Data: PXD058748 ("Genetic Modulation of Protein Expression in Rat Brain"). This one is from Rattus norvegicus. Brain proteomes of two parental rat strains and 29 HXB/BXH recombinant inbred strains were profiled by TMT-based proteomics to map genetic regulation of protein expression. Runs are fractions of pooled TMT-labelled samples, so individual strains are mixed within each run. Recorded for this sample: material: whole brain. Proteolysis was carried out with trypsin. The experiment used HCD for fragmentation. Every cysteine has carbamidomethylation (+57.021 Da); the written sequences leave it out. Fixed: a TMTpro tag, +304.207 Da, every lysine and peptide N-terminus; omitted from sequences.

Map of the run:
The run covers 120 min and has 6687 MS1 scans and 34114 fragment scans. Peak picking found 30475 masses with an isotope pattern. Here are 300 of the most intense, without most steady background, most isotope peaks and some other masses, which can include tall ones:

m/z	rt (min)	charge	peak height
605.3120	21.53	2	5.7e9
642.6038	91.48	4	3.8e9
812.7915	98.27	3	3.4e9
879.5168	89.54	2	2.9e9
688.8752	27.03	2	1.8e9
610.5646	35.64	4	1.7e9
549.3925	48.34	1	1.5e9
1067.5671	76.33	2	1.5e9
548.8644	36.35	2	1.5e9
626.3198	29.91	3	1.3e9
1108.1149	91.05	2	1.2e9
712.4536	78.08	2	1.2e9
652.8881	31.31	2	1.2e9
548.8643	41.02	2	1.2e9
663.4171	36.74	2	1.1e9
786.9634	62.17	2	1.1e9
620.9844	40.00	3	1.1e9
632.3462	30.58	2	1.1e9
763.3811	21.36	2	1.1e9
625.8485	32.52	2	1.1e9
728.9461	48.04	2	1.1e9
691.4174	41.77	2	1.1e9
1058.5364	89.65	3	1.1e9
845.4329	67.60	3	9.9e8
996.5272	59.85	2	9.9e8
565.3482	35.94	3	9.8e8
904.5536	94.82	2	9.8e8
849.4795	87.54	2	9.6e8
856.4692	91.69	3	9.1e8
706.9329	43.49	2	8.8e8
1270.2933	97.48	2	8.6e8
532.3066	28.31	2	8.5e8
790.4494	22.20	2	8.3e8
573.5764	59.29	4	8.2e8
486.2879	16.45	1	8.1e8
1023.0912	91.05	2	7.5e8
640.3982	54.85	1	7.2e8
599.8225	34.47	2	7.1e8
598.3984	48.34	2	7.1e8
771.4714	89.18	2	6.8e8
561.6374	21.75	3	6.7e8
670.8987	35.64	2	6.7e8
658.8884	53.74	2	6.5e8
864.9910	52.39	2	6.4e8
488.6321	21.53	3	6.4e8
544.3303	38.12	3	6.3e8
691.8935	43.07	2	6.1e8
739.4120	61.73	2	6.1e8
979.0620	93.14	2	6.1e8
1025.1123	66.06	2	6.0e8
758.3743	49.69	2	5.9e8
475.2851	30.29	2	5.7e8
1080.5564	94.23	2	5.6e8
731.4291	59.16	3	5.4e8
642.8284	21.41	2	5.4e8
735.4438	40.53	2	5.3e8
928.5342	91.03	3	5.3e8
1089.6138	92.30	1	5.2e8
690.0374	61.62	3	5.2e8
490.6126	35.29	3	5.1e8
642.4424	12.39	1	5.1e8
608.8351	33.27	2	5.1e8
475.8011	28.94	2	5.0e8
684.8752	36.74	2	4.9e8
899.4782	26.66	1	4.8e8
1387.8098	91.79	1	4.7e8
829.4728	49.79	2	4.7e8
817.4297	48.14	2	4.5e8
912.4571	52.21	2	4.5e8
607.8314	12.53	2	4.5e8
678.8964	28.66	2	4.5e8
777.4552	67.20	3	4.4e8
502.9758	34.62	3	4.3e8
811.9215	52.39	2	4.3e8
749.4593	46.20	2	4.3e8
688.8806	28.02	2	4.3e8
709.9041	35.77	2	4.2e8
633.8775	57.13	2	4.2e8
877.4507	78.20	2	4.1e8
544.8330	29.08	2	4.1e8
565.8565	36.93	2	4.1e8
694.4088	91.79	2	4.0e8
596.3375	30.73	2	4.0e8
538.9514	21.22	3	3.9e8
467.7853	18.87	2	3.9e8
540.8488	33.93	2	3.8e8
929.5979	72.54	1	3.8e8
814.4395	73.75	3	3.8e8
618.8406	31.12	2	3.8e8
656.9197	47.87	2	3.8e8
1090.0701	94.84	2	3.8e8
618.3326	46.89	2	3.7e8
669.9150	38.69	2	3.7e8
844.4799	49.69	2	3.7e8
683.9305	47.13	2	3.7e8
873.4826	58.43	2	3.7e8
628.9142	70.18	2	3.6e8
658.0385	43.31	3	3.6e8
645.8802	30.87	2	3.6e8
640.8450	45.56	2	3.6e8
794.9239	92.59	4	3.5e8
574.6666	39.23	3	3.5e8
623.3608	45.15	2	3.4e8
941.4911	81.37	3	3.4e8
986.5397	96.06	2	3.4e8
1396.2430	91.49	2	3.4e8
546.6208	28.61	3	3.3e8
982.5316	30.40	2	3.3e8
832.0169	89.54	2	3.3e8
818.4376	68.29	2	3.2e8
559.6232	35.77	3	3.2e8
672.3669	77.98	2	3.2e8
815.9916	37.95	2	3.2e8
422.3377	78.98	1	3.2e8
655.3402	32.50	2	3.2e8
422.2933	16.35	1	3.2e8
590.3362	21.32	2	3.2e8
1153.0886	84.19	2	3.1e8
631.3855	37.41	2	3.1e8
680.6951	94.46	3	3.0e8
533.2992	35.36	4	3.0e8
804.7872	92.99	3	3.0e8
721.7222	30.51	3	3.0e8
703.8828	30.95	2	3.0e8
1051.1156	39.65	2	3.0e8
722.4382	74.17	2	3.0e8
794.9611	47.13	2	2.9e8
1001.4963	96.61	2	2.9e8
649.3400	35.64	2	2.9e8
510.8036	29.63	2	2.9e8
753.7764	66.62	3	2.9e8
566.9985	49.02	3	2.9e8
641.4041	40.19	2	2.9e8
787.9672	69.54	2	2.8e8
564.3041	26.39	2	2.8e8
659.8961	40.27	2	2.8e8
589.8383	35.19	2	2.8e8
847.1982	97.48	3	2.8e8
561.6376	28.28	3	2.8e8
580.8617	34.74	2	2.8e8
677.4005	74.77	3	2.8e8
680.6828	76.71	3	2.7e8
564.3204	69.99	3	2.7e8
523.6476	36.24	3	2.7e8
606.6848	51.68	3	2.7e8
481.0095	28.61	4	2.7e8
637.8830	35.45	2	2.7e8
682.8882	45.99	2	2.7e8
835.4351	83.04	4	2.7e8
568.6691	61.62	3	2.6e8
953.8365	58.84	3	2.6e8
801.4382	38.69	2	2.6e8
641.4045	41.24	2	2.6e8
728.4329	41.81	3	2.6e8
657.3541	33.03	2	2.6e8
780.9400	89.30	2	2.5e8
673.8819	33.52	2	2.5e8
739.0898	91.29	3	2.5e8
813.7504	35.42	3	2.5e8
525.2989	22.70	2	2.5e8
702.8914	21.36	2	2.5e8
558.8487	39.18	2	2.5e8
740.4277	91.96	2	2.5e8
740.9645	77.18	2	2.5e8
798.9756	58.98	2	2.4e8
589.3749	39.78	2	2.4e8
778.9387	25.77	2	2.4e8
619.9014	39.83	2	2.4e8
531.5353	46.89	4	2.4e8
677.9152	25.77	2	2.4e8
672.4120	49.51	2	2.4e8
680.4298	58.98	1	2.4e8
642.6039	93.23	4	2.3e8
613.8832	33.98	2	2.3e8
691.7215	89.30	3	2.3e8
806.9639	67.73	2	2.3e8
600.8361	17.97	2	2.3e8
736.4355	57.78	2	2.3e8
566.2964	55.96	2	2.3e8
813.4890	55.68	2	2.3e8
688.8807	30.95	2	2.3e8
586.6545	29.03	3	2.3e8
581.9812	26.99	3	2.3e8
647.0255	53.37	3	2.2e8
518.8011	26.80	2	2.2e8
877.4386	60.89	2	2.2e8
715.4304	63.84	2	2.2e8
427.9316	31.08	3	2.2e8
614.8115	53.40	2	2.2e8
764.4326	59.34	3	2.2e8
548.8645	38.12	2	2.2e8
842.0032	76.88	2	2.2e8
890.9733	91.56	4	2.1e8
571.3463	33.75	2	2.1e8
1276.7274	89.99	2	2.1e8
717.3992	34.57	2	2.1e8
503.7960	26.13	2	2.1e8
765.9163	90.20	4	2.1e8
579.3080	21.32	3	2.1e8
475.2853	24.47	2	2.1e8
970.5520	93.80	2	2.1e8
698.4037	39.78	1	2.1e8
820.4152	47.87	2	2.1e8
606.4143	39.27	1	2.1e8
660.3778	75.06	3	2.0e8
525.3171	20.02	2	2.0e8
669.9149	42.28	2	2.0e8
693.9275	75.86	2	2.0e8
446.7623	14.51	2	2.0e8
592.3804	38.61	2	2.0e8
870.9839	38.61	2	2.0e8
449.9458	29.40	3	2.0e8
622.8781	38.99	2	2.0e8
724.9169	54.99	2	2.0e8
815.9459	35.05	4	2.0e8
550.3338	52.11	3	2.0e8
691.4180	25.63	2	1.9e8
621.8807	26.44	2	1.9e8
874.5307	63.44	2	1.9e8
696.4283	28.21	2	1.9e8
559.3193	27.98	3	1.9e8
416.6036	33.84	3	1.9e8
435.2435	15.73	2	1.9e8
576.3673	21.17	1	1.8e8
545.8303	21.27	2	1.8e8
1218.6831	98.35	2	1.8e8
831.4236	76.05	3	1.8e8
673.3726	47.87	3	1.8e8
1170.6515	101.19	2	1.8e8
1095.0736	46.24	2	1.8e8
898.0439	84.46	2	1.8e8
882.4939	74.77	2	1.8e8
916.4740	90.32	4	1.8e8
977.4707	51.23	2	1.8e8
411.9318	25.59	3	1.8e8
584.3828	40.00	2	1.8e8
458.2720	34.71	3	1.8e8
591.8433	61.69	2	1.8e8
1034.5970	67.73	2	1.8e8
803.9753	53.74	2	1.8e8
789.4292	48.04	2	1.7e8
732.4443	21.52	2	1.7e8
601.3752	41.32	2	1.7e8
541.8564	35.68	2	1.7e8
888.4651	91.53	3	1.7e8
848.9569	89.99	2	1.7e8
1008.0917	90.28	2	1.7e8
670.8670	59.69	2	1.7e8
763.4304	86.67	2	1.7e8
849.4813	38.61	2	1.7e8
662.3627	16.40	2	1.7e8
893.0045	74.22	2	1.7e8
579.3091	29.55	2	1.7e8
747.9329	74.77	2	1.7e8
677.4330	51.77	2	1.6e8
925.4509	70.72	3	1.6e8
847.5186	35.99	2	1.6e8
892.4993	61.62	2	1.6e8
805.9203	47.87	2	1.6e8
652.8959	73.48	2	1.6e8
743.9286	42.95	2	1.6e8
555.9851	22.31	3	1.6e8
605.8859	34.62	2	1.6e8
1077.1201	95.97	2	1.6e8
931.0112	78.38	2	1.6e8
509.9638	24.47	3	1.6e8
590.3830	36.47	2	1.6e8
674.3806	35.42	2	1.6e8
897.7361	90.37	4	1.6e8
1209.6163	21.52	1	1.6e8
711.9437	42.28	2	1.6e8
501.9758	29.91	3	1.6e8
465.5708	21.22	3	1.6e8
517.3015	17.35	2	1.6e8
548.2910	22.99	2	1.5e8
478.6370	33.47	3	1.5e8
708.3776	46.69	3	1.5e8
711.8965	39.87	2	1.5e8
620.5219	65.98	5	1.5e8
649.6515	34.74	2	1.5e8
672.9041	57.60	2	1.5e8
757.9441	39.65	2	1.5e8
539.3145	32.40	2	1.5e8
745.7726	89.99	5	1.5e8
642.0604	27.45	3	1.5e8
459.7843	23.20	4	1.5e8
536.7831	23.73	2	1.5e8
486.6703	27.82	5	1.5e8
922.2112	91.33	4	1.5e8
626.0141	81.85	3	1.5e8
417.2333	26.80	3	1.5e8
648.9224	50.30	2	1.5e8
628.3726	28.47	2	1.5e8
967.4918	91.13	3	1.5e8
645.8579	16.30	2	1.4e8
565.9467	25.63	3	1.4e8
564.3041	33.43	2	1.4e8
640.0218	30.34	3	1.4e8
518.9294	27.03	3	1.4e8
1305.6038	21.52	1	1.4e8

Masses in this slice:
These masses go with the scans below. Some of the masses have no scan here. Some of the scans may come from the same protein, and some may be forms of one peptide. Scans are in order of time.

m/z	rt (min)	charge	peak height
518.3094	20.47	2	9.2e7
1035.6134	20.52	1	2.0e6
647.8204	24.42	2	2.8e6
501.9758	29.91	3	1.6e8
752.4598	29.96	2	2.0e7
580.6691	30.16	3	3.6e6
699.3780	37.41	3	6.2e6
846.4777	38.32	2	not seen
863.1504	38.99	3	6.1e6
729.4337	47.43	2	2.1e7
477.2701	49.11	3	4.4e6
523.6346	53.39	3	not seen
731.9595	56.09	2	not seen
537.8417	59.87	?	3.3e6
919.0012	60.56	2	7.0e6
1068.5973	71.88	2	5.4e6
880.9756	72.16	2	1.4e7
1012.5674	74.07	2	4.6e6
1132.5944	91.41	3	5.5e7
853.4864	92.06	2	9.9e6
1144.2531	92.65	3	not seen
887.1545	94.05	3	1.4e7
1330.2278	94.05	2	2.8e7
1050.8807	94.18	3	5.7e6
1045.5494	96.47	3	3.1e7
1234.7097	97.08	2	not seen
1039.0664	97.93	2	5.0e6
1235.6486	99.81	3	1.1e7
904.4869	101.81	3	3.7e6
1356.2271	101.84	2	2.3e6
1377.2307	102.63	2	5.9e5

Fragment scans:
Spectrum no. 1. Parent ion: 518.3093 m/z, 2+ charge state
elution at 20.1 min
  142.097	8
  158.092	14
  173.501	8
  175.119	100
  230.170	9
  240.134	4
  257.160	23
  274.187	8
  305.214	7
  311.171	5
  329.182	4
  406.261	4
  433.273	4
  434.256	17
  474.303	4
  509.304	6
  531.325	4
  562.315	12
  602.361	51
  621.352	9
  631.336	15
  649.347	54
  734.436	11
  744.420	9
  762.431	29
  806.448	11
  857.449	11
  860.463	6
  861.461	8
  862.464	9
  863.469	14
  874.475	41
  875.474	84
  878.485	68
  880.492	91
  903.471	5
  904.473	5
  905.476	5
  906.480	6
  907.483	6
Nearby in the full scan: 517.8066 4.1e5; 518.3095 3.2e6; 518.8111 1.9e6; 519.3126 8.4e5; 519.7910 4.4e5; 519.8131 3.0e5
Putative peptide: EAGSIVR, 99%
Fragment matches: y1-NH3 at 158.09, y1 at 175.12, y2-NH3 at 257.16, y2 at 274.19, cleaved tag at 305.21, internal AGSI at 329.18, a1 at 406.26, b1 at 434.26, y4 at 474.30, prec-H2O++ at 509.30, y5 at 531.33, b3 at 562.32, y6 at 602.36, a4 at 621.35, b4-H2O at 631.34, b4 at 649.35, a5 at 734.44, b5-H2O at 744.42, b5 at 762.43

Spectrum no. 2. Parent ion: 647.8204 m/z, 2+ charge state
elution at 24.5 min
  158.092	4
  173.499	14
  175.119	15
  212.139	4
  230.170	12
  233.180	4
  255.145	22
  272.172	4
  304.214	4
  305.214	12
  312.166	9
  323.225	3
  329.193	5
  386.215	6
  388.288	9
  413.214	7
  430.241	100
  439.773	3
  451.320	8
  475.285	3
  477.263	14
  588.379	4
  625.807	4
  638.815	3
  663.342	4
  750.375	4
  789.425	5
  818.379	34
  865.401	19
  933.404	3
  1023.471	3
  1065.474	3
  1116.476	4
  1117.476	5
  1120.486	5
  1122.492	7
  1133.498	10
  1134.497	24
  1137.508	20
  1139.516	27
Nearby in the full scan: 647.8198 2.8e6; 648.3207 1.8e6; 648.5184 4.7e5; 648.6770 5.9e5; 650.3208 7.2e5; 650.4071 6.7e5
Putative peptide: GDWSDTGPR, 99%
Fragment matches: y1-NH3 at 158.09, y1 at 175.12, y2-NH3 at 255.15, y2 at 272.17, cleaved tag at 305.21, y3-NH3 at 312.17, y3 at 329.19, y4-NH3 at 413.21, y4 at 430.24, b2 at 477.26, prec-H2O++ at 638.82, b3 at 663.34, b4 at 750.38, y7 at 818.38, b5 at 865.40, y8 at 933.40, b7 at 1023.47

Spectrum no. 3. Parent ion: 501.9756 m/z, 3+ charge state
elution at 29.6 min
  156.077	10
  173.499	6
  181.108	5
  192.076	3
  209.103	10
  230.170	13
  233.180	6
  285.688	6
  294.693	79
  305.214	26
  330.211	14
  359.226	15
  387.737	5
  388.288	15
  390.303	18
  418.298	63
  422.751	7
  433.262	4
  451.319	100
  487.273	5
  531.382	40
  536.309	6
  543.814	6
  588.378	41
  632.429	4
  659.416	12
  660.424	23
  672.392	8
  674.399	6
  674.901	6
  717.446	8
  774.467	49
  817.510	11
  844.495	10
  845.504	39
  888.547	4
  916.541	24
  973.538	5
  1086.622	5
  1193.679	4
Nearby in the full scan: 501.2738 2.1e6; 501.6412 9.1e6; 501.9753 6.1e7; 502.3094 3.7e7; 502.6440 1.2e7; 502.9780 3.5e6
Putative peptide: IIEGGAAHK, 99%
Fragment matches: internal AH-CO at 181.11, internal AH at 209.10, y2++ at 294.69, cleaved tag at 305.21, y3++ at 330.21, a1 at 390.30, b1 at 418.30, y6++ at 422.75, y1 at 451.32, y7++ at 487.27, b2 at 531.38, y8++ at 543.81, y2 at 588.38, a3 at 632.43, y3 at 659.42, b3 at 660.42, b4 at 717.45, b5 at 774.47, a6 at 817.51, y6 at 844.50, b6 at 845.50, a7 at 888.55, b7 at 916.54, y7 at 973.54, y8 at 1086.62

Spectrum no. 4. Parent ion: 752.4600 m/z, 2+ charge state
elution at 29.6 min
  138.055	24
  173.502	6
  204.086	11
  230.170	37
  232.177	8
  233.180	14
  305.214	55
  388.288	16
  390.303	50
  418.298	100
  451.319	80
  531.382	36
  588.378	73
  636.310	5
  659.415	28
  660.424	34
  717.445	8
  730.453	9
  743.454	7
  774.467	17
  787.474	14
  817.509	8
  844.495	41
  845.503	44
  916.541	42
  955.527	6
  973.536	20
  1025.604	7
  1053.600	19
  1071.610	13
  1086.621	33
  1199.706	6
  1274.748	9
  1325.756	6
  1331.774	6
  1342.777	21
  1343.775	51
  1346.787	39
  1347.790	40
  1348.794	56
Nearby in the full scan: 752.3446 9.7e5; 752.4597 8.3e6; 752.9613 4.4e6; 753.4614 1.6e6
The same neutral mass as scan 3, in a different charge state and at about the same time. Shared peaks include scan 3's b6, b7, y1, y2, y3, y6, y7 and y8.
Putative peptide: IIEGGAAHK, 99%
Fragment matches: cleaved tag at 305.21, a1 at 390.30, b1 at 418.30, y1 at 451.32, b2 at 531.38, y2 at 588.38, y3 at 659.42, b3 at 660.42, b4 at 717.45, y4 at 730.45, prec-H2O++ at 743.45, b5 at 774.47, y5 at 787.47, a6 at 817.51, y6 at 844.50, b6 at 845.50, b7 at 916.54, y7-H2O at 955.53, y7 at 973.54, a8 at 1025.60, b8 at 1053.60, y8 at 1086.62

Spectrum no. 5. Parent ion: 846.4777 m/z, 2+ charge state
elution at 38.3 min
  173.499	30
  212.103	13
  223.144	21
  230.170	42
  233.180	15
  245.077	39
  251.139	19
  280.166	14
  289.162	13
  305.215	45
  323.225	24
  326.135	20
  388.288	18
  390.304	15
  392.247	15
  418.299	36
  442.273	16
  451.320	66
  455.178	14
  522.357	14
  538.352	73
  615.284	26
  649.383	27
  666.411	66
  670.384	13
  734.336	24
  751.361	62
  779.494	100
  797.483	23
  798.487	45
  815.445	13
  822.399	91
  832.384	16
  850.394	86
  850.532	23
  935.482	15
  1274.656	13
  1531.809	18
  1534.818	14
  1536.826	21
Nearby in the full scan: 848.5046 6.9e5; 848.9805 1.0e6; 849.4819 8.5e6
Putative peptide: LHDELEEAK, 90%
Fragment matches: cleaved tag at 305.22, a1 at 390.30, b1 at 418.30, y1 at 451.32, y2 at 522.36, b3 at 670.38, y8 at 1274.66

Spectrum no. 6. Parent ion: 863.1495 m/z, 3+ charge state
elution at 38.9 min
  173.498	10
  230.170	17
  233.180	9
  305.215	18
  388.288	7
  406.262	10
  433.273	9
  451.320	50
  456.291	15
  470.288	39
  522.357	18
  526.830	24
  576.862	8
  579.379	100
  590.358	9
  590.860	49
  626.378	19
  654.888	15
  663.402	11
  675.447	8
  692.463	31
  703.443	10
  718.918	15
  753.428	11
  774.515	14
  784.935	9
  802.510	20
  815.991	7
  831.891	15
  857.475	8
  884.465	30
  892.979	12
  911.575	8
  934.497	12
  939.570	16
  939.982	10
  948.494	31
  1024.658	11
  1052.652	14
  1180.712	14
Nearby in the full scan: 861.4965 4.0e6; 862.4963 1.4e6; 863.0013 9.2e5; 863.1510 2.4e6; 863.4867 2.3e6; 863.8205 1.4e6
Putative peptide: REIVHIQAGQCGNQIGAK, 50% / REIVHLQAGQCGNQIGAK, 50%
Fragment matches (first sequence): cleaved tag at 305.22, y1 at 451.32, b5++ at 470.29, y2 at 522.36, b6++ at 526.83, y3 at 579.38, b2 at 590.36, b7++ at 590.86, b8++ at 626.38, b9++ at 654.89, a3 at 675.45, y4 at 692.46, b3 at 703.44, b10++ at 718.92, a4 at 774.52, b4 at 802.51, prec-NH3+++ at 857.48, b13++ at 884.47, a5 at 911.58, y15-NH3++ at 934.50, b5 at 939.57, b14-NH3++ at 939.98, b14++ at 948.49, a6 at 1024.66, b6 at 1052.65, b7 at 1180.71

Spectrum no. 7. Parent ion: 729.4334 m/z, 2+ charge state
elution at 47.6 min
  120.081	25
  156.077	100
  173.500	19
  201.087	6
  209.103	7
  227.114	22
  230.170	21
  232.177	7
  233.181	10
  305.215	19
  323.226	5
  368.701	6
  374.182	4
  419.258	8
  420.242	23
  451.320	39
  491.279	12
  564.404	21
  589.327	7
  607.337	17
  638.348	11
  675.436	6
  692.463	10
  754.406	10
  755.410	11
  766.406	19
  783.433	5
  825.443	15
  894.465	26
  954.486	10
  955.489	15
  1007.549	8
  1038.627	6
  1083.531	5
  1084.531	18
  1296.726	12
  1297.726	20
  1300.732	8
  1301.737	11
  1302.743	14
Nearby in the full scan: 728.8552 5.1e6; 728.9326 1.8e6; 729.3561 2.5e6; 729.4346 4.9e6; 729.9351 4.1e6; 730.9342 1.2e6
Putative peptide: DAFQQIK, 99%
Fragment matches: F immonium at 120.08, cleaved tag at 305.22, b1 at 420.24, y1 at 451.32, b2 at 491.28, y2 at 564.40, b3 at 638.35, y3-NH3 at 675.44, y3 at 692.46, b4 at 766.41, b5 at 894.47, b6 at 1007.55, y6 at 1038.63

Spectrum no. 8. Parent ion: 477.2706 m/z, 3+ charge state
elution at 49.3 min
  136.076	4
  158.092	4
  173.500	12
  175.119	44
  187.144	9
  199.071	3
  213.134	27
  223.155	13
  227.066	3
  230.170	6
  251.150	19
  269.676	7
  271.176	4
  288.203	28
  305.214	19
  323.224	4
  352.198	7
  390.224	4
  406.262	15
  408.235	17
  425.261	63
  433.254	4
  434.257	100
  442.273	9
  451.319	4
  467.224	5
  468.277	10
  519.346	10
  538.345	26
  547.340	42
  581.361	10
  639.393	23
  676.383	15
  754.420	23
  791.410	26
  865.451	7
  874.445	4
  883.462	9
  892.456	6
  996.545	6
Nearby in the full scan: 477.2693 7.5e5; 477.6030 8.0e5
Putative peptide: ELEDTLHIR, 99%
Fragment matches: y1-NH3 at 158.09, y1 at 175.12, y3++ at 213.13, internal LH-CO at 223.16, internal LH at 251.15, y4++ at 269.68, y2-NH3 at 271.18, y2 at 288.20, cleaved tag at 305.21, internal TLH at 352.20, a1 at 406.26, y3-NH3 at 408.24, y3 at 425.26, b1 at 434.26, internal DTLH at 467.22, a2 at 519.35, y4 at 538.35, b2 at 547.34, y5 at 639.39, b3 at 676.38, y6 at 754.42, b4 at 791.41, y7-H2O at 865.45, b5-H2O at 874.45, y7 at 883.46, b5 at 892.46, y8 at 996.55

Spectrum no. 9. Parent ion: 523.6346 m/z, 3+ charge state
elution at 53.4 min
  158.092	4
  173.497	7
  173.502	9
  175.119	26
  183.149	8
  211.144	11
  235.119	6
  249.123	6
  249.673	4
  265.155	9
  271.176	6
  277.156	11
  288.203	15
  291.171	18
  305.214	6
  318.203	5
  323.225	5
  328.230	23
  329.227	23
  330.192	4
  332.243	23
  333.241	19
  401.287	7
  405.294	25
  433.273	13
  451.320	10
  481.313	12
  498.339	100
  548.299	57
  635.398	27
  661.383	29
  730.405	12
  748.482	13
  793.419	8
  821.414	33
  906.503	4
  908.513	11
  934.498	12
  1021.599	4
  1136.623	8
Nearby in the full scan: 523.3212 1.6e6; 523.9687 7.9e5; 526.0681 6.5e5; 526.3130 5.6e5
Putative peptide: QDLCLHPLIR, 99%
Fragment matches: y1-NH3 at 158.09, y1 at 175.12, internal PL-CO at 183.15, internal PL at 211.14, internal HP at 235.12, y4++ at 249.67, y2-NH3 at 271.18, y2 at 288.20, cleaved tag at 305.21, y5++ at 318.20, y3 at 401.29, b1 at 433.27, y4-NH3 at 481.31, y4 at 498.34, b2 at 548.30, y5 at 635.40, b3 at 661.38, y6 at 748.48, a4 at 793.42, b4 at 821.41, a5 at 906.50, y7 at 908.51, b5 at 934.50, y8 at 1021.60, y9 at 1136.62

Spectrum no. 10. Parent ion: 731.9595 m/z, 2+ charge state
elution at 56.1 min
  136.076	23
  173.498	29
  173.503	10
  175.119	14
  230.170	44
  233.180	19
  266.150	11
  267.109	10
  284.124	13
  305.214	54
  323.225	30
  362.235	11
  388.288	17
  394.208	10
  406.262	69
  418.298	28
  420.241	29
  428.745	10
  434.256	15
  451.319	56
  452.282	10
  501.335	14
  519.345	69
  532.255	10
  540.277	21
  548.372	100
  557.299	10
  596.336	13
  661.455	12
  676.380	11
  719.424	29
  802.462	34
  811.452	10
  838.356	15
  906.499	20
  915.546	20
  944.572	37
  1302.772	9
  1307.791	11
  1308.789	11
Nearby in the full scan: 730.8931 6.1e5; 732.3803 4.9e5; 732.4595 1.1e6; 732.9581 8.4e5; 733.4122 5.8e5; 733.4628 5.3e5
Putative peptide: TLPGELPK, 99%
Fragment matches: internal PGE at 284.12, cleaved tag at 305.21, b1 at 406.26, y1 at 451.32, b2-H2O at 501.34, b2 at 519.35, y2 at 548.37, y3 at 661.46, b5 at 802.46, b6 at 915.55, y6 at 944.57

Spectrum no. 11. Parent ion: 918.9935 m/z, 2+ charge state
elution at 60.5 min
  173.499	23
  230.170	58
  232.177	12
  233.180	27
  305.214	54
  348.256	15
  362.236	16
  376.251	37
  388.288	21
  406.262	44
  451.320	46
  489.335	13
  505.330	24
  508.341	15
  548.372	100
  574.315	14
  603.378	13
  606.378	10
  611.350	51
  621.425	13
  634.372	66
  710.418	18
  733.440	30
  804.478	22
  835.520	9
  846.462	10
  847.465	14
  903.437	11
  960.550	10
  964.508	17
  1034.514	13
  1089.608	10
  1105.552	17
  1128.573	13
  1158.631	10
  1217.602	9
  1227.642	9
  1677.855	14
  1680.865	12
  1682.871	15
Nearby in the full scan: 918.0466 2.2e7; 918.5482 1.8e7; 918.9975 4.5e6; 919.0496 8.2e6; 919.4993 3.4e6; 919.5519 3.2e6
Putative peptide: TVEVACYVCK, 99%
Fragment matches: cleaved tag at 305.21, b1 at 406.26, y1 at 451.32, b2 at 505.33, a3 at 606.38, y2 at 611.35, b3 at 634.37, y3 at 710.42, b4 at 733.44, b5 at 804.48, b6 at 964.51

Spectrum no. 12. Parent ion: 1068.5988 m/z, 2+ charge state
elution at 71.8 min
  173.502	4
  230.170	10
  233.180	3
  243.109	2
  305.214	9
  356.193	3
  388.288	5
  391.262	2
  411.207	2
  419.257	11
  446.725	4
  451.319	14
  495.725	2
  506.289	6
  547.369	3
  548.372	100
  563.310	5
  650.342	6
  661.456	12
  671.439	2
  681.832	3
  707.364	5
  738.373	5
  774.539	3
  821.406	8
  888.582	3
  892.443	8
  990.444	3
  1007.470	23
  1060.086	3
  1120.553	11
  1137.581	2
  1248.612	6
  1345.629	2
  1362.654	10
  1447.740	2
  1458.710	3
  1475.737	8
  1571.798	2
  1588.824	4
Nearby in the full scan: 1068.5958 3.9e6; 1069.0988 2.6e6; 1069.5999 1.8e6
Putative peptide: NSGSGNADLQNLLPK, 99%
Fragment matches: internal QN at 243.11, cleaved tag at 305.21, internal LQN at 356.19, a1 at 391.26, b1 at 419.26, y1 at 451.32, b2 at 506.29, y2 at 548.37, b3 at 563.31, b4 at 650.34, y3 at 661.46, b5 at 707.36, y4 at 774.54, b6 at 821.41, y5 at 888.58, b7 at 892.44, b8-NH3 at 990.44, b8 at 1007.47, prec-NH3++ at 1060.09, b9 at 1120.55, b10 at 1248.61, b11-NH3 at 1345.63, b11 at 1362.65, a12 at 1447.74, b12-NH3 at 1458.71, b12 at 1475.74, b13-NH3 at 1571.80, b13 at 1588.82

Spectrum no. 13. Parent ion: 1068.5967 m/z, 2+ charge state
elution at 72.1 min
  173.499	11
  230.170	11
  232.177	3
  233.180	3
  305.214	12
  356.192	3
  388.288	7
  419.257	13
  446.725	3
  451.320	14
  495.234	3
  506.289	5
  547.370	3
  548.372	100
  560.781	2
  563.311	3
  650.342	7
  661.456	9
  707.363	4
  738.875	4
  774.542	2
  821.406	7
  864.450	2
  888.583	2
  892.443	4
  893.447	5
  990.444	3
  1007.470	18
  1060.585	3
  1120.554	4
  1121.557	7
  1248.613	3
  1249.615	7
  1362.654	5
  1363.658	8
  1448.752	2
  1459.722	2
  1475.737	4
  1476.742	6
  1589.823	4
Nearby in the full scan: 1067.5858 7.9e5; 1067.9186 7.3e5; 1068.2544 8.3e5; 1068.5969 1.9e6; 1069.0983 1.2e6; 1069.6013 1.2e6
The same precursor as scan 12 and at about the same time. Shared peaks include that scan's b10, b11, b12, y1, y2, y3, y4 and y5.
Putative peptide: NSGSGNADLQNLLPK, 99%
Fragment matches: cleaved tag at 305.21, internal LQN at 356.19, b1 at 419.26, y1 at 451.32, b2 at 506.29, y2 at 548.37, b3 at 563.31, b4 at 650.34, y3 at 661.46, b5 at 707.36, y4 at 774.54, b6 at 821.41, a7 at 864.45, y5 at 888.58, b7 at 892.44, b7 13C at 893.45, b8-NH3 at 990.44, b8 at 1007.47, b9 at 1120.55, b10 at 1248.61, b11 at 1362.65, b11 13C at 1363.66, b12 at 1475.74, b12 13C at 1476.74

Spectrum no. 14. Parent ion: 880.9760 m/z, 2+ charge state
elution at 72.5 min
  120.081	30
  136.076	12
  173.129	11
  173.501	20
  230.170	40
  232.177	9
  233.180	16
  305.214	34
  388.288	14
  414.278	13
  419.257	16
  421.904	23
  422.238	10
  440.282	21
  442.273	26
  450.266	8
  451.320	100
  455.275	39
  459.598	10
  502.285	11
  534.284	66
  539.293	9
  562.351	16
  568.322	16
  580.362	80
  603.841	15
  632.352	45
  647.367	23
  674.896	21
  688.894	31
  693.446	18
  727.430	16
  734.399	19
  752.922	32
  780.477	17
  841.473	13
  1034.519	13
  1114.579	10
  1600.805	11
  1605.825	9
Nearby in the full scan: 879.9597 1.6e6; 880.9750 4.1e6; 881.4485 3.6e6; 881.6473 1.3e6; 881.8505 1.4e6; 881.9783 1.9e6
Putative peptide: NDISWNFEK, 99%
Fragment matches: F immonium at 120.08, cleaved tag at 305.21, b1 at 419.26, y1 at 451.32, b2 at 534.28, y2-H2O at 562.35, y2 at 580.36, b3 at 647.37, y3 at 727.43, b4 at 734.40, y4 at 841.47, b6 at 1034.52, y6 at 1114.58

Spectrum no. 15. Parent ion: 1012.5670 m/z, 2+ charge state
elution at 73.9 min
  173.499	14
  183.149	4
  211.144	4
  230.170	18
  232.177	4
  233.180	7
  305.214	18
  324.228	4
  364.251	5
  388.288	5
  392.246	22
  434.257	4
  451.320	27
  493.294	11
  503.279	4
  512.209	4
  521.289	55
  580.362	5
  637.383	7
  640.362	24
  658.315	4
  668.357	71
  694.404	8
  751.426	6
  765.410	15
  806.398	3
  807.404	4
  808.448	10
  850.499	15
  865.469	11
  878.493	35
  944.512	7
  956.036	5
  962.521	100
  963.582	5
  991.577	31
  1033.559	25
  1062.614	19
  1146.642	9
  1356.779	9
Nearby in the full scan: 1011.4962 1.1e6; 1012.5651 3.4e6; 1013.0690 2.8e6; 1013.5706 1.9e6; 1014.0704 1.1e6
Putative peptide: SEFPILAPGGGGGEK, 99%
Fragment matches: internal PI-CO at 183.15, internal PI at 211.14, cleaved tag at 305.21, internal PIL at 324.23, a1 at 364.25, b1 at 392.25, y1 at 451.32, a2 at 493.29, b2-H2O at 503.28, b2 at 521.29, y2 at 580.36, y3 at 637.38, a3 at 640.36, b3 at 668.36, y4 at 694.40, y5 at 751.43, b4 at 765.41, y6 at 808.45, a5 at 850.50, y7 at 865.47, b5 at 878.49, y8-H2O at 944.51, y8 at 962.52, a6 at 963.58, b6 at 991.58, y9 at 1033.56, b7 at 1062.61, y10 at 1146.64, y12 at 1356.78

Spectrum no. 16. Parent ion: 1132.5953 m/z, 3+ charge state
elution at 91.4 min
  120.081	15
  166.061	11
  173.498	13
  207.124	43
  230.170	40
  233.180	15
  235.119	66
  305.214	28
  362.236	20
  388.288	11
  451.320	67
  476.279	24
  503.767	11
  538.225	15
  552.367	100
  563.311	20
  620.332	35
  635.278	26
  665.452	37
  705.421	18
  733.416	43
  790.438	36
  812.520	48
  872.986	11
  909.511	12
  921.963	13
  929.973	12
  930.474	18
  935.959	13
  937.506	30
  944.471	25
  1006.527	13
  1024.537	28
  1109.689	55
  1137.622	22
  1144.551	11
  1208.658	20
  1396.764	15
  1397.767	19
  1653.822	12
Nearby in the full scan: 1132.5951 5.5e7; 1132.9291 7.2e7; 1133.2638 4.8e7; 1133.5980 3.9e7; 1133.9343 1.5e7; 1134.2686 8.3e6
Putative peptide: GNSGLGFSIAGGTDNPHIGDDPSIFITK, 99%
Fragment matches: F immonium at 120.08, internal PH-CO at 207.12, internal PH at 235.12, cleaved tag at 305.21, b1 at 362.24, y1 at 451.32, b2 at 476.28, y2 at 552.37, b3 at 563.31, b4 at 620.33, internal PHIGDD at 635.28, y3 at 665.45, a5 at 705.42, b5 at 733.42, b6 at 790.44, y4 at 812.52, a7 at 909.51, b7 at 937.51, b8-H2O at 1006.53, b8 at 1024.54, y7 at 1109.69, b9 at 1137.62, b10 at 1208.66, y10 at 1396.76, y10 13C at 1397.77

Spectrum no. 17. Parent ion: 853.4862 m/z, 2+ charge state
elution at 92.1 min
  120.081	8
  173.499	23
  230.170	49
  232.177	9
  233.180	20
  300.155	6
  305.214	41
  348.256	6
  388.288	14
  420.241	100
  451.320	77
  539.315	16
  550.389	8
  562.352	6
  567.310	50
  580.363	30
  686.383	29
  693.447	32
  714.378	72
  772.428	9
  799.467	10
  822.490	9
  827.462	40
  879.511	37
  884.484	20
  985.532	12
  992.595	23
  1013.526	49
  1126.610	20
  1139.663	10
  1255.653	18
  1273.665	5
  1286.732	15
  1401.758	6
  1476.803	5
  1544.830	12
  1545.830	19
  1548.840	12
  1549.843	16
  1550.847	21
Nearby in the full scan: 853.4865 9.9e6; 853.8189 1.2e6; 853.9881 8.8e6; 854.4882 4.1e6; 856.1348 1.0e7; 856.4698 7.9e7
Putative peptide: DFFLGELEK, 99%
Fragment matches: F immonium at 120.08, internal LGE at 300.16, cleaved tag at 305.21, b1 at 420.24, y1 at 451.32, a2 at 539.32, y2-H2O at 562.35, b2 at 567.31, y2 at 580.36, a3 at 686.38, y3 at 693.45, b3 at 714.38, a4 at 799.47, y4 at 822.49, b4 at 827.46, y5 at 879.51, b5 at 884.48, a6 at 985.53, y6 at 992.60, b6 at 1013.53, b7 at 1126.61, y7 at 1139.66, b8 at 1255.65, y8 at 1286.73

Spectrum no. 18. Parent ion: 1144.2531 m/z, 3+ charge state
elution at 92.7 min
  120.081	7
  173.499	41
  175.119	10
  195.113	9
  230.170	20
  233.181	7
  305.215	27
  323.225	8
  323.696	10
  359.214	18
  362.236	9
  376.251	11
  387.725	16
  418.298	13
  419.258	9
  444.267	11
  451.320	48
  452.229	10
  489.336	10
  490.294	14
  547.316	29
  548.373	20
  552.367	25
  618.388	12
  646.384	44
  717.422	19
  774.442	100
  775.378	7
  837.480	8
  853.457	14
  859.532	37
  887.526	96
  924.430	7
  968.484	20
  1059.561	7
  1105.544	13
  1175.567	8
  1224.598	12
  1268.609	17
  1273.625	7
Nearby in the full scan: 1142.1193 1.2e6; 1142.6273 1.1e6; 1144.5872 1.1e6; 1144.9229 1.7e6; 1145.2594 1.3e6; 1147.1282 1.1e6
Putative peptide: GGAGVAGLPPPPWAETTWIYHDGEDTK, 99%
Fragment matches: internal PP at 195.11, cleaved tag at 305.22, b1 at 362.24, b2 at 419.26, y1 at 451.32, internal PPWA at 452.23, b3 at 490.29, b4 at 547.32, y2 at 552.37, a5 at 618.39, b5 at 646.38, b6 at 717.42, b7 at 774.44, y10-H2O++ at 775.38, y5 at 853.46, a8 at 859.53, b8 at 887.53, y6 at 968.48, y7 at 1105.54, y17++ at 1175.57, y8 at 1268.61

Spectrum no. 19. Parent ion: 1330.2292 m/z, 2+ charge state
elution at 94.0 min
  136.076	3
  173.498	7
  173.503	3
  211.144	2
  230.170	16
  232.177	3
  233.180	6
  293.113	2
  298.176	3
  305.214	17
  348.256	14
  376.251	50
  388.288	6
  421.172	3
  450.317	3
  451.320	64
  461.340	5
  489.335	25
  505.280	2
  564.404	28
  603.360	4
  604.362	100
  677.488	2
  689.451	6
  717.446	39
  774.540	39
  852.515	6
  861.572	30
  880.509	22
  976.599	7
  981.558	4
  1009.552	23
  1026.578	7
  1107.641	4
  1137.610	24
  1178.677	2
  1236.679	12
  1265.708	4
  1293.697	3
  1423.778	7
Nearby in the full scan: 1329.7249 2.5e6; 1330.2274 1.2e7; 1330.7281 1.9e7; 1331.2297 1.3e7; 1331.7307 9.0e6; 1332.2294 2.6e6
Putative peptide: AIDIYEQVGTSAMDSPLLK, 99%
Fragment matches: Y immonium at 136.08, internal PL at 211.14, internal YE at 293.11, internal SPL at 298.18, cleaved tag at 305.21, a1 at 348.26, b1 at 376.25, internal YEQ at 421.17, y1 at 451.32, a2 at 461.34, b2 at 489.34, y2 at 564.40, b3 at 604.36, y3 at 677.49, a4 at 689.45, b4 at 717.45, y4 at 774.54, a5 at 852.52, y5 at 861.57, b5 at 880.51, y6 at 976.60, a6 at 981.56, b6 at 1009.55, y7 at 1107.64, b7 at 1137.61, y8 at 1178.68, b8 at 1236.68, y9 at 1265.71, b9 at 1293.70, y11 at 1423.78

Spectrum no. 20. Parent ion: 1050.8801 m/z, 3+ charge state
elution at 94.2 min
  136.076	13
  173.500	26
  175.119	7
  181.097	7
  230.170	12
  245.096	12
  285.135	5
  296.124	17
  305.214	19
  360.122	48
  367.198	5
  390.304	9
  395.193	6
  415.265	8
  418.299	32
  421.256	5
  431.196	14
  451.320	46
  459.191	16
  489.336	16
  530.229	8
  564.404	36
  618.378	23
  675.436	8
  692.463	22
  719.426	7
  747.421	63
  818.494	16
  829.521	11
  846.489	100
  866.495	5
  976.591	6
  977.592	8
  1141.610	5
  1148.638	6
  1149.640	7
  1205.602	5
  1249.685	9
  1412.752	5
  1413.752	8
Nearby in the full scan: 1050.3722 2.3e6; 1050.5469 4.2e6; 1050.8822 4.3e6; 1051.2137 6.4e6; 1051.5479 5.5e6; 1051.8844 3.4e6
Putative peptide: LAEEVPM[+15.9949]DVASYLYTGDFHQLK, 99%
Fragment matches: Y immonium at 136.08, internal PM[+15.9949] at 245.10, internal FH at 285.14, cleaved tag at 305.21, internal PM[+15.9949]D at 360.12, a1 at 390.30, y4++ at 415.27, b1 at 418.30, y1 at 451.32, internal VPM[+15.9949]D at 459.19, b2 at 489.34, internal PM[+15.9949]DVA at 530.23, y2 at 564.40, b3 at 618.38, y3-NH3 at 675.44, y3 at 692.46, a4 at 719.43, b4 at 747.42, a5 at 818.49, y4 at 829.52, b5 at 846.49, y5 at 976.59, b8-CH4SO at 1141.61, y7 at 1148.64, y7 13C at 1149.64, b8 at 1205.60, y8 at 1249.69, y9 at 1412.75, y9 13C at 1413.75

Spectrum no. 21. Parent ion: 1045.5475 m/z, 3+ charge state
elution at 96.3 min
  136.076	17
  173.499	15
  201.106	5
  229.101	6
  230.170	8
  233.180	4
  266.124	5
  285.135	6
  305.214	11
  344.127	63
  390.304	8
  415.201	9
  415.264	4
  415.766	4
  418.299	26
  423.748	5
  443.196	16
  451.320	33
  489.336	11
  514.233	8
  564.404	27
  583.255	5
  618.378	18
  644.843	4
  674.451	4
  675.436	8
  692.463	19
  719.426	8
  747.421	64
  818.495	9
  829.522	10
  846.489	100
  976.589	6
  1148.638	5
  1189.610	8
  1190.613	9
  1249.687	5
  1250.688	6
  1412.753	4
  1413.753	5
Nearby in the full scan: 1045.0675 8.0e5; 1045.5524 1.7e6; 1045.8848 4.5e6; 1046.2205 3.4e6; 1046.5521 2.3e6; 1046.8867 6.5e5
Compared with scan 20, this peptide measures about 16.00 Da lighter. The peaks in common include scan 20's y2, y3, y4, y4++, y5, y7, y8 and y9. Shifted by that mass: scan 20's b8 to 1189.61.
Putative peptide: LAEEVPMDVASYLYTGDFHQLK, 99%
Fragment matches: Y immonium at 136.08, internal PM-CO at 201.11, internal PM at 229.10, internal HQ at 266.12, internal FH at 285.14, cleaved tag at 305.21, internal PMD at 344.13, a1 at 390.30, y4++ at 415.26, b1 at 418.30, internal VPMD at 443.20, y1 at 451.32, b2 at 489.34, internal PMDVA at 514.23, y2 at 564.40, b3 at 618.38, y3-H2O at 674.45, y3-NH3 at 675.44, y3 at 692.46, a4 at 719.43, b4 at 747.42, a5 at 818.50, y4 at 829.52, b5 at 846.49, y5 at 976.59, y7 at 1148.64, b8 at 1189.61, b8 13C at 1190.61, y8 at 1249.69, y8 13C at 1250.69, y9 at 1412.75, y9 13C at 1413.75

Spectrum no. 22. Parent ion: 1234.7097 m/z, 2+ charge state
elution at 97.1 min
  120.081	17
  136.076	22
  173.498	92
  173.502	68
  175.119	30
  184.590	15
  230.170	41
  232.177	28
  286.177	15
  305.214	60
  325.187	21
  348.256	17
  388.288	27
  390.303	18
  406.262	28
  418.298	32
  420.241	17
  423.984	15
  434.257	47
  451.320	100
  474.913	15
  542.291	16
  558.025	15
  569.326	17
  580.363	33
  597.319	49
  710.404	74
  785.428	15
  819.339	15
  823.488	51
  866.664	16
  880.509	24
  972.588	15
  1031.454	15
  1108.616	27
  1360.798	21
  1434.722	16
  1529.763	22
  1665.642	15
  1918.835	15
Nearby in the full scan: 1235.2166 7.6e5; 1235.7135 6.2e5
Putative peptide: EYLIGLDPENLTLLEK, 99%
Fragment matches: Y immonium at 136.08, cleaved tag at 305.21, a1 at 406.26, b1 at 434.26, y1 at 451.32, a2 at 569.33, y2 at 580.36, b2 at 597.32, b3 at 710.40, b4 at 823.49, b5 at 880.51, b7 at 1108.62, y9 at 1360.80

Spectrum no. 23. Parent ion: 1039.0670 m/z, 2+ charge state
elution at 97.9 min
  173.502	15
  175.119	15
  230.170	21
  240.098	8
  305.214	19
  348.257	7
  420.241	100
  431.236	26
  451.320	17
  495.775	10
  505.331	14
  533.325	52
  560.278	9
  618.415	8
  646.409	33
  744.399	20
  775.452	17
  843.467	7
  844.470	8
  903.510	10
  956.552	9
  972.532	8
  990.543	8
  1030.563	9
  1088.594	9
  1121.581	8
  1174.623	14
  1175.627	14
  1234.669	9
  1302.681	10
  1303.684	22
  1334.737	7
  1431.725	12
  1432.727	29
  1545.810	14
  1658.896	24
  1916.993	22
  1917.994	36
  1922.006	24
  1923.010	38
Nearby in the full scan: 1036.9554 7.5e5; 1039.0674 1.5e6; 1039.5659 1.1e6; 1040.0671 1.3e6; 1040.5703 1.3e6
Putative peptide: DLIEQSMLVALEQAGR, 99%
Fragment matches: y1 at 175.12, cleaved tag at 305.21, b1 at 420.24, y4 at 431.24, a2 at 505.33, b2 at 533.33, y5 at 560.28, a3 at 618.42, b3 at 646.41, y7 at 744.40, b4 at 775.45, y8 at 843.47, y8 13C at 844.47, b5 at 903.51, y9 at 956.55, b6-H2O at 972.53, b6 at 990.54, prec-NH3++ at 1030.56, b7 at 1121.58, y11 at 1174.62, y11 13C at 1175.63, b8 at 1234.67, y12 at 1302.68, y13 at 1431.73

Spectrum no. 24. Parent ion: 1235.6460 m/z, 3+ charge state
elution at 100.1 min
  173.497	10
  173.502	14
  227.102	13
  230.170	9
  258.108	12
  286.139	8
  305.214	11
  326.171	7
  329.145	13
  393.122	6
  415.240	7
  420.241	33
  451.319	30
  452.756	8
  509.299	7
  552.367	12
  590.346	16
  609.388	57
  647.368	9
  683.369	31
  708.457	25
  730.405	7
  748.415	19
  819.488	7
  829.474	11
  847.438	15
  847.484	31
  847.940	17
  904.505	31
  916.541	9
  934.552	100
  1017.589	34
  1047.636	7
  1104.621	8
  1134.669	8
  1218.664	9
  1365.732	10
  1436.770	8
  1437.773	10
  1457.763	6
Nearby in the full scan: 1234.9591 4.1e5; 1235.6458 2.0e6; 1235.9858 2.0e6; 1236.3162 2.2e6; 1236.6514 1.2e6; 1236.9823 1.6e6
Putative peptide: DGIGTVGISNFAQEALGDVVYCSLPEVGTK, 99%
Fragment matches: internal PE at 227.10, internal QE at 258.11, internal LGD at 286.14, cleaved tag at 305.21, internal PEV at 326.17, internal AQE at 329.15, b1 at 420.24, y1 at 451.32, y2 at 552.37, b3 at 590.35, y3 at 609.39, b4 at 647.37, y4 at 708.46, b5-H2O at 730.41, b5 at 748.42, y5-H2O at 819.49, b6-H2O at 829.47, b6 at 847.48, b7 at 904.51, y6-H2O at 916.54, y6 at 934.55, b8 at 1017.59, y7 at 1047.64, b9 at 1104.62, y8 at 1134.67, b10 at 1218.66, b11 at 1365.73, b12 at 1436.77, b12 13C at 1437.77, y10 at 1457.76

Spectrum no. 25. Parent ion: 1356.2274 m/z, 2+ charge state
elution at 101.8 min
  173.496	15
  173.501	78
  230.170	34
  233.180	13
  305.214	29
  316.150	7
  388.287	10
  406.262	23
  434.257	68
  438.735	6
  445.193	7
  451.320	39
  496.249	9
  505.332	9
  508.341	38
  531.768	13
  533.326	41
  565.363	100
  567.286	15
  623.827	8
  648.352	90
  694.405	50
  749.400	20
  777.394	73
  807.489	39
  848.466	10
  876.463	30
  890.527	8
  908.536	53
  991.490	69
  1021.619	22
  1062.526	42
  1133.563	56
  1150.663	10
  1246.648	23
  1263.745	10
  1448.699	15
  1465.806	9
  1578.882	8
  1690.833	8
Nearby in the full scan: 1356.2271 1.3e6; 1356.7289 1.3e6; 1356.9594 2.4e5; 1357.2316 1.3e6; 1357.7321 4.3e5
Putative peptide: EVDEVDAALSDLEITLEGGK, 99%
Fragment matches: cleaved tag at 305.21, internal LSD at 316.15, a1 at 406.26, b1 at 434.26, internal SDLE at 445.19, y1 at 451.32, a2 at 505.33, y2 at 508.34, b2 at 533.33, y3 at 565.36, b3 at 648.35, y4 at 694.41, a4 at 749.40, b4 at 777.39, y5 at 807.49, a5 at 848.47, b5 at 876.46, y6-H2O at 890.53, y6 at 908.54, b6 at 991.49, y7 at 1021.62, b7 at 1062.53, b8 at 1133.56, y8 at 1150.66, b9 at 1246.65, y9 at 1263.75, b11 at 1448.70, y11 at 1465.81, y12 at 1578.88, b13 at 1690.83

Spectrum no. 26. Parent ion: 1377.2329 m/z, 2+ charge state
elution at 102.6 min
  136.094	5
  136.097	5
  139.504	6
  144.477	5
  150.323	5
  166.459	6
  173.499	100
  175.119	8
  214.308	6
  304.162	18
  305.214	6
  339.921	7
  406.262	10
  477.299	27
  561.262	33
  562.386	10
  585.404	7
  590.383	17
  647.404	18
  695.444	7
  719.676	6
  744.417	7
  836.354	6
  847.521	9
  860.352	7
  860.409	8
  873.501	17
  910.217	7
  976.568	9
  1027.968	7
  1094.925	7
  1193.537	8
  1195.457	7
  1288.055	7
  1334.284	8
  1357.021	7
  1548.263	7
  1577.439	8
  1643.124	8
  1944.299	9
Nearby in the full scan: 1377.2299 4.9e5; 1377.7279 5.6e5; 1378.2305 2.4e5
Putative peptide: TALGISELTVTDLFQAIDQEER, 90%
Fragment matches: y1 at 175.12, y2 at 304.16, cleaved tag at 305.21, b1 at 406.26, b2 at 477.30, y4 at 561.26, a3 at 562.39, b3 at 590.38, b4 at 647.40, b6 at 847.52, y7 at 860.41, b7 at 976.57

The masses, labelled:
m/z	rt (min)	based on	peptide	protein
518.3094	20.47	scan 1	EAGSIVR	Dlg4 (or a close relative)
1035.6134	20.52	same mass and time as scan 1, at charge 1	EAGSIVR	Dlg4 (or a close relative)
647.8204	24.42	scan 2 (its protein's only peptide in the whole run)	GDWSDTGPR	Dcaf6 (rests on one peptide)
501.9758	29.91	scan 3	IIEGGAAHK	Dlg4 (or a close relative)
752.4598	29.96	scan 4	IIEGGAAHK	Dlg4 (or a close relative)
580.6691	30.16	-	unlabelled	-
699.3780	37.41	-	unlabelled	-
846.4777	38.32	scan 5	LHDELEEAK	Eif4g3
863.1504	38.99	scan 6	REIVHIQAGQCGNQIGAK (I or L uncertain)	Tubb4b (or a close relative)
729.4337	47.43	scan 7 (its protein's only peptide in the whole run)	DAFQQIK	Dpp7 (rests on one peptide)
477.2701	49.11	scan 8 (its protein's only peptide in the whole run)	ELEDTLHIR	Rb1cc1 (rests on one peptide)
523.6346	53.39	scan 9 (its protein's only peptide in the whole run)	QDLCLHPLIR	Fcsk (rests on one peptide)
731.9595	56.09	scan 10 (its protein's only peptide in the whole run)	TLPGELPK	Nop2 (rests on one peptide)
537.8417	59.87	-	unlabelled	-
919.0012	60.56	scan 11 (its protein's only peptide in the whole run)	TVEVACYVCK	Map2k4 (rests on one peptide)
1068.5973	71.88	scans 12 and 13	NSGSGNADLQNLLPK	Trio
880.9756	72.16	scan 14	NDISWNFEK	Gpx1
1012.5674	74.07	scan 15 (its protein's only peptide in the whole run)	SEFPILAPGGGGGEK	Akap1 (rests on one peptide)
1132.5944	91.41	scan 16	GNSGLGFSIAGGTDNPHIGDDPSIFITK	Dlg4
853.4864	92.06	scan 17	DFFLGELEK	Trio
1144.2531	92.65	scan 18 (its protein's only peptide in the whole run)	GGAGVAGLPPPPWAETTWIYHDGEDTK	Cnnm2 (rests on one peptide)
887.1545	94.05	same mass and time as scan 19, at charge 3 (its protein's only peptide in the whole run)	AIDIYEQVGTSAMDSPLLK	Napa (rests on one peptide)
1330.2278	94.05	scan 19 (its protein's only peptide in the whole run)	AIDIYEQVGTSAMDSPLLK	Napa (rests on one peptide)
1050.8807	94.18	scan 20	LAEEVPM[+15.9949]DVASYLYTGDFHQLK	Gpr158
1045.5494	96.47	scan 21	LAEEVPMDVASYLYTGDFHQLK	Gpr158
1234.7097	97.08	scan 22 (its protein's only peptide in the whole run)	EYLIGLDPENLTLLEK	Crot (rests on one peptide)
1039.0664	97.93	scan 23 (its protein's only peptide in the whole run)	DLIEQSMLVALEQAGR	Otud7b (rests on one peptide)
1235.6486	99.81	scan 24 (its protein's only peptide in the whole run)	DGIGTVGISNFAQEALGDVVYCSLPEVGTK	Gcsh (rests on one peptide)
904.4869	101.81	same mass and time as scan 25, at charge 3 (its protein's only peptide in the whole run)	EVDEVDAALSDLEITLEGGK	Fermt2 (rests on one peptide)
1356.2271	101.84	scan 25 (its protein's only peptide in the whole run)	EVDEVDAALSDLEITLEGGK	Fermt2 (rests on one peptide)
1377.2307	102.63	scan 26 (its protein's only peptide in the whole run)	TALGISELTVTDLFQAIDQEER	Lpcat1 (rests on one peptide)

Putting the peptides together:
- Scans 1, 3, 4 and 16: 3 peptides of Disks large homolog 4 (Dlg4, P31016). These scans cover residues 71-98, 139-145 and 194-202 of its 724 residues. 2 of the peptides could also come from a close relative.
- Scans 12, 13 and 17: 2 peptides of Triple functional domain protein (Trio, F1M0Z1). These scans cover residues 296-310 and 2029-2037 of its 3100 residues.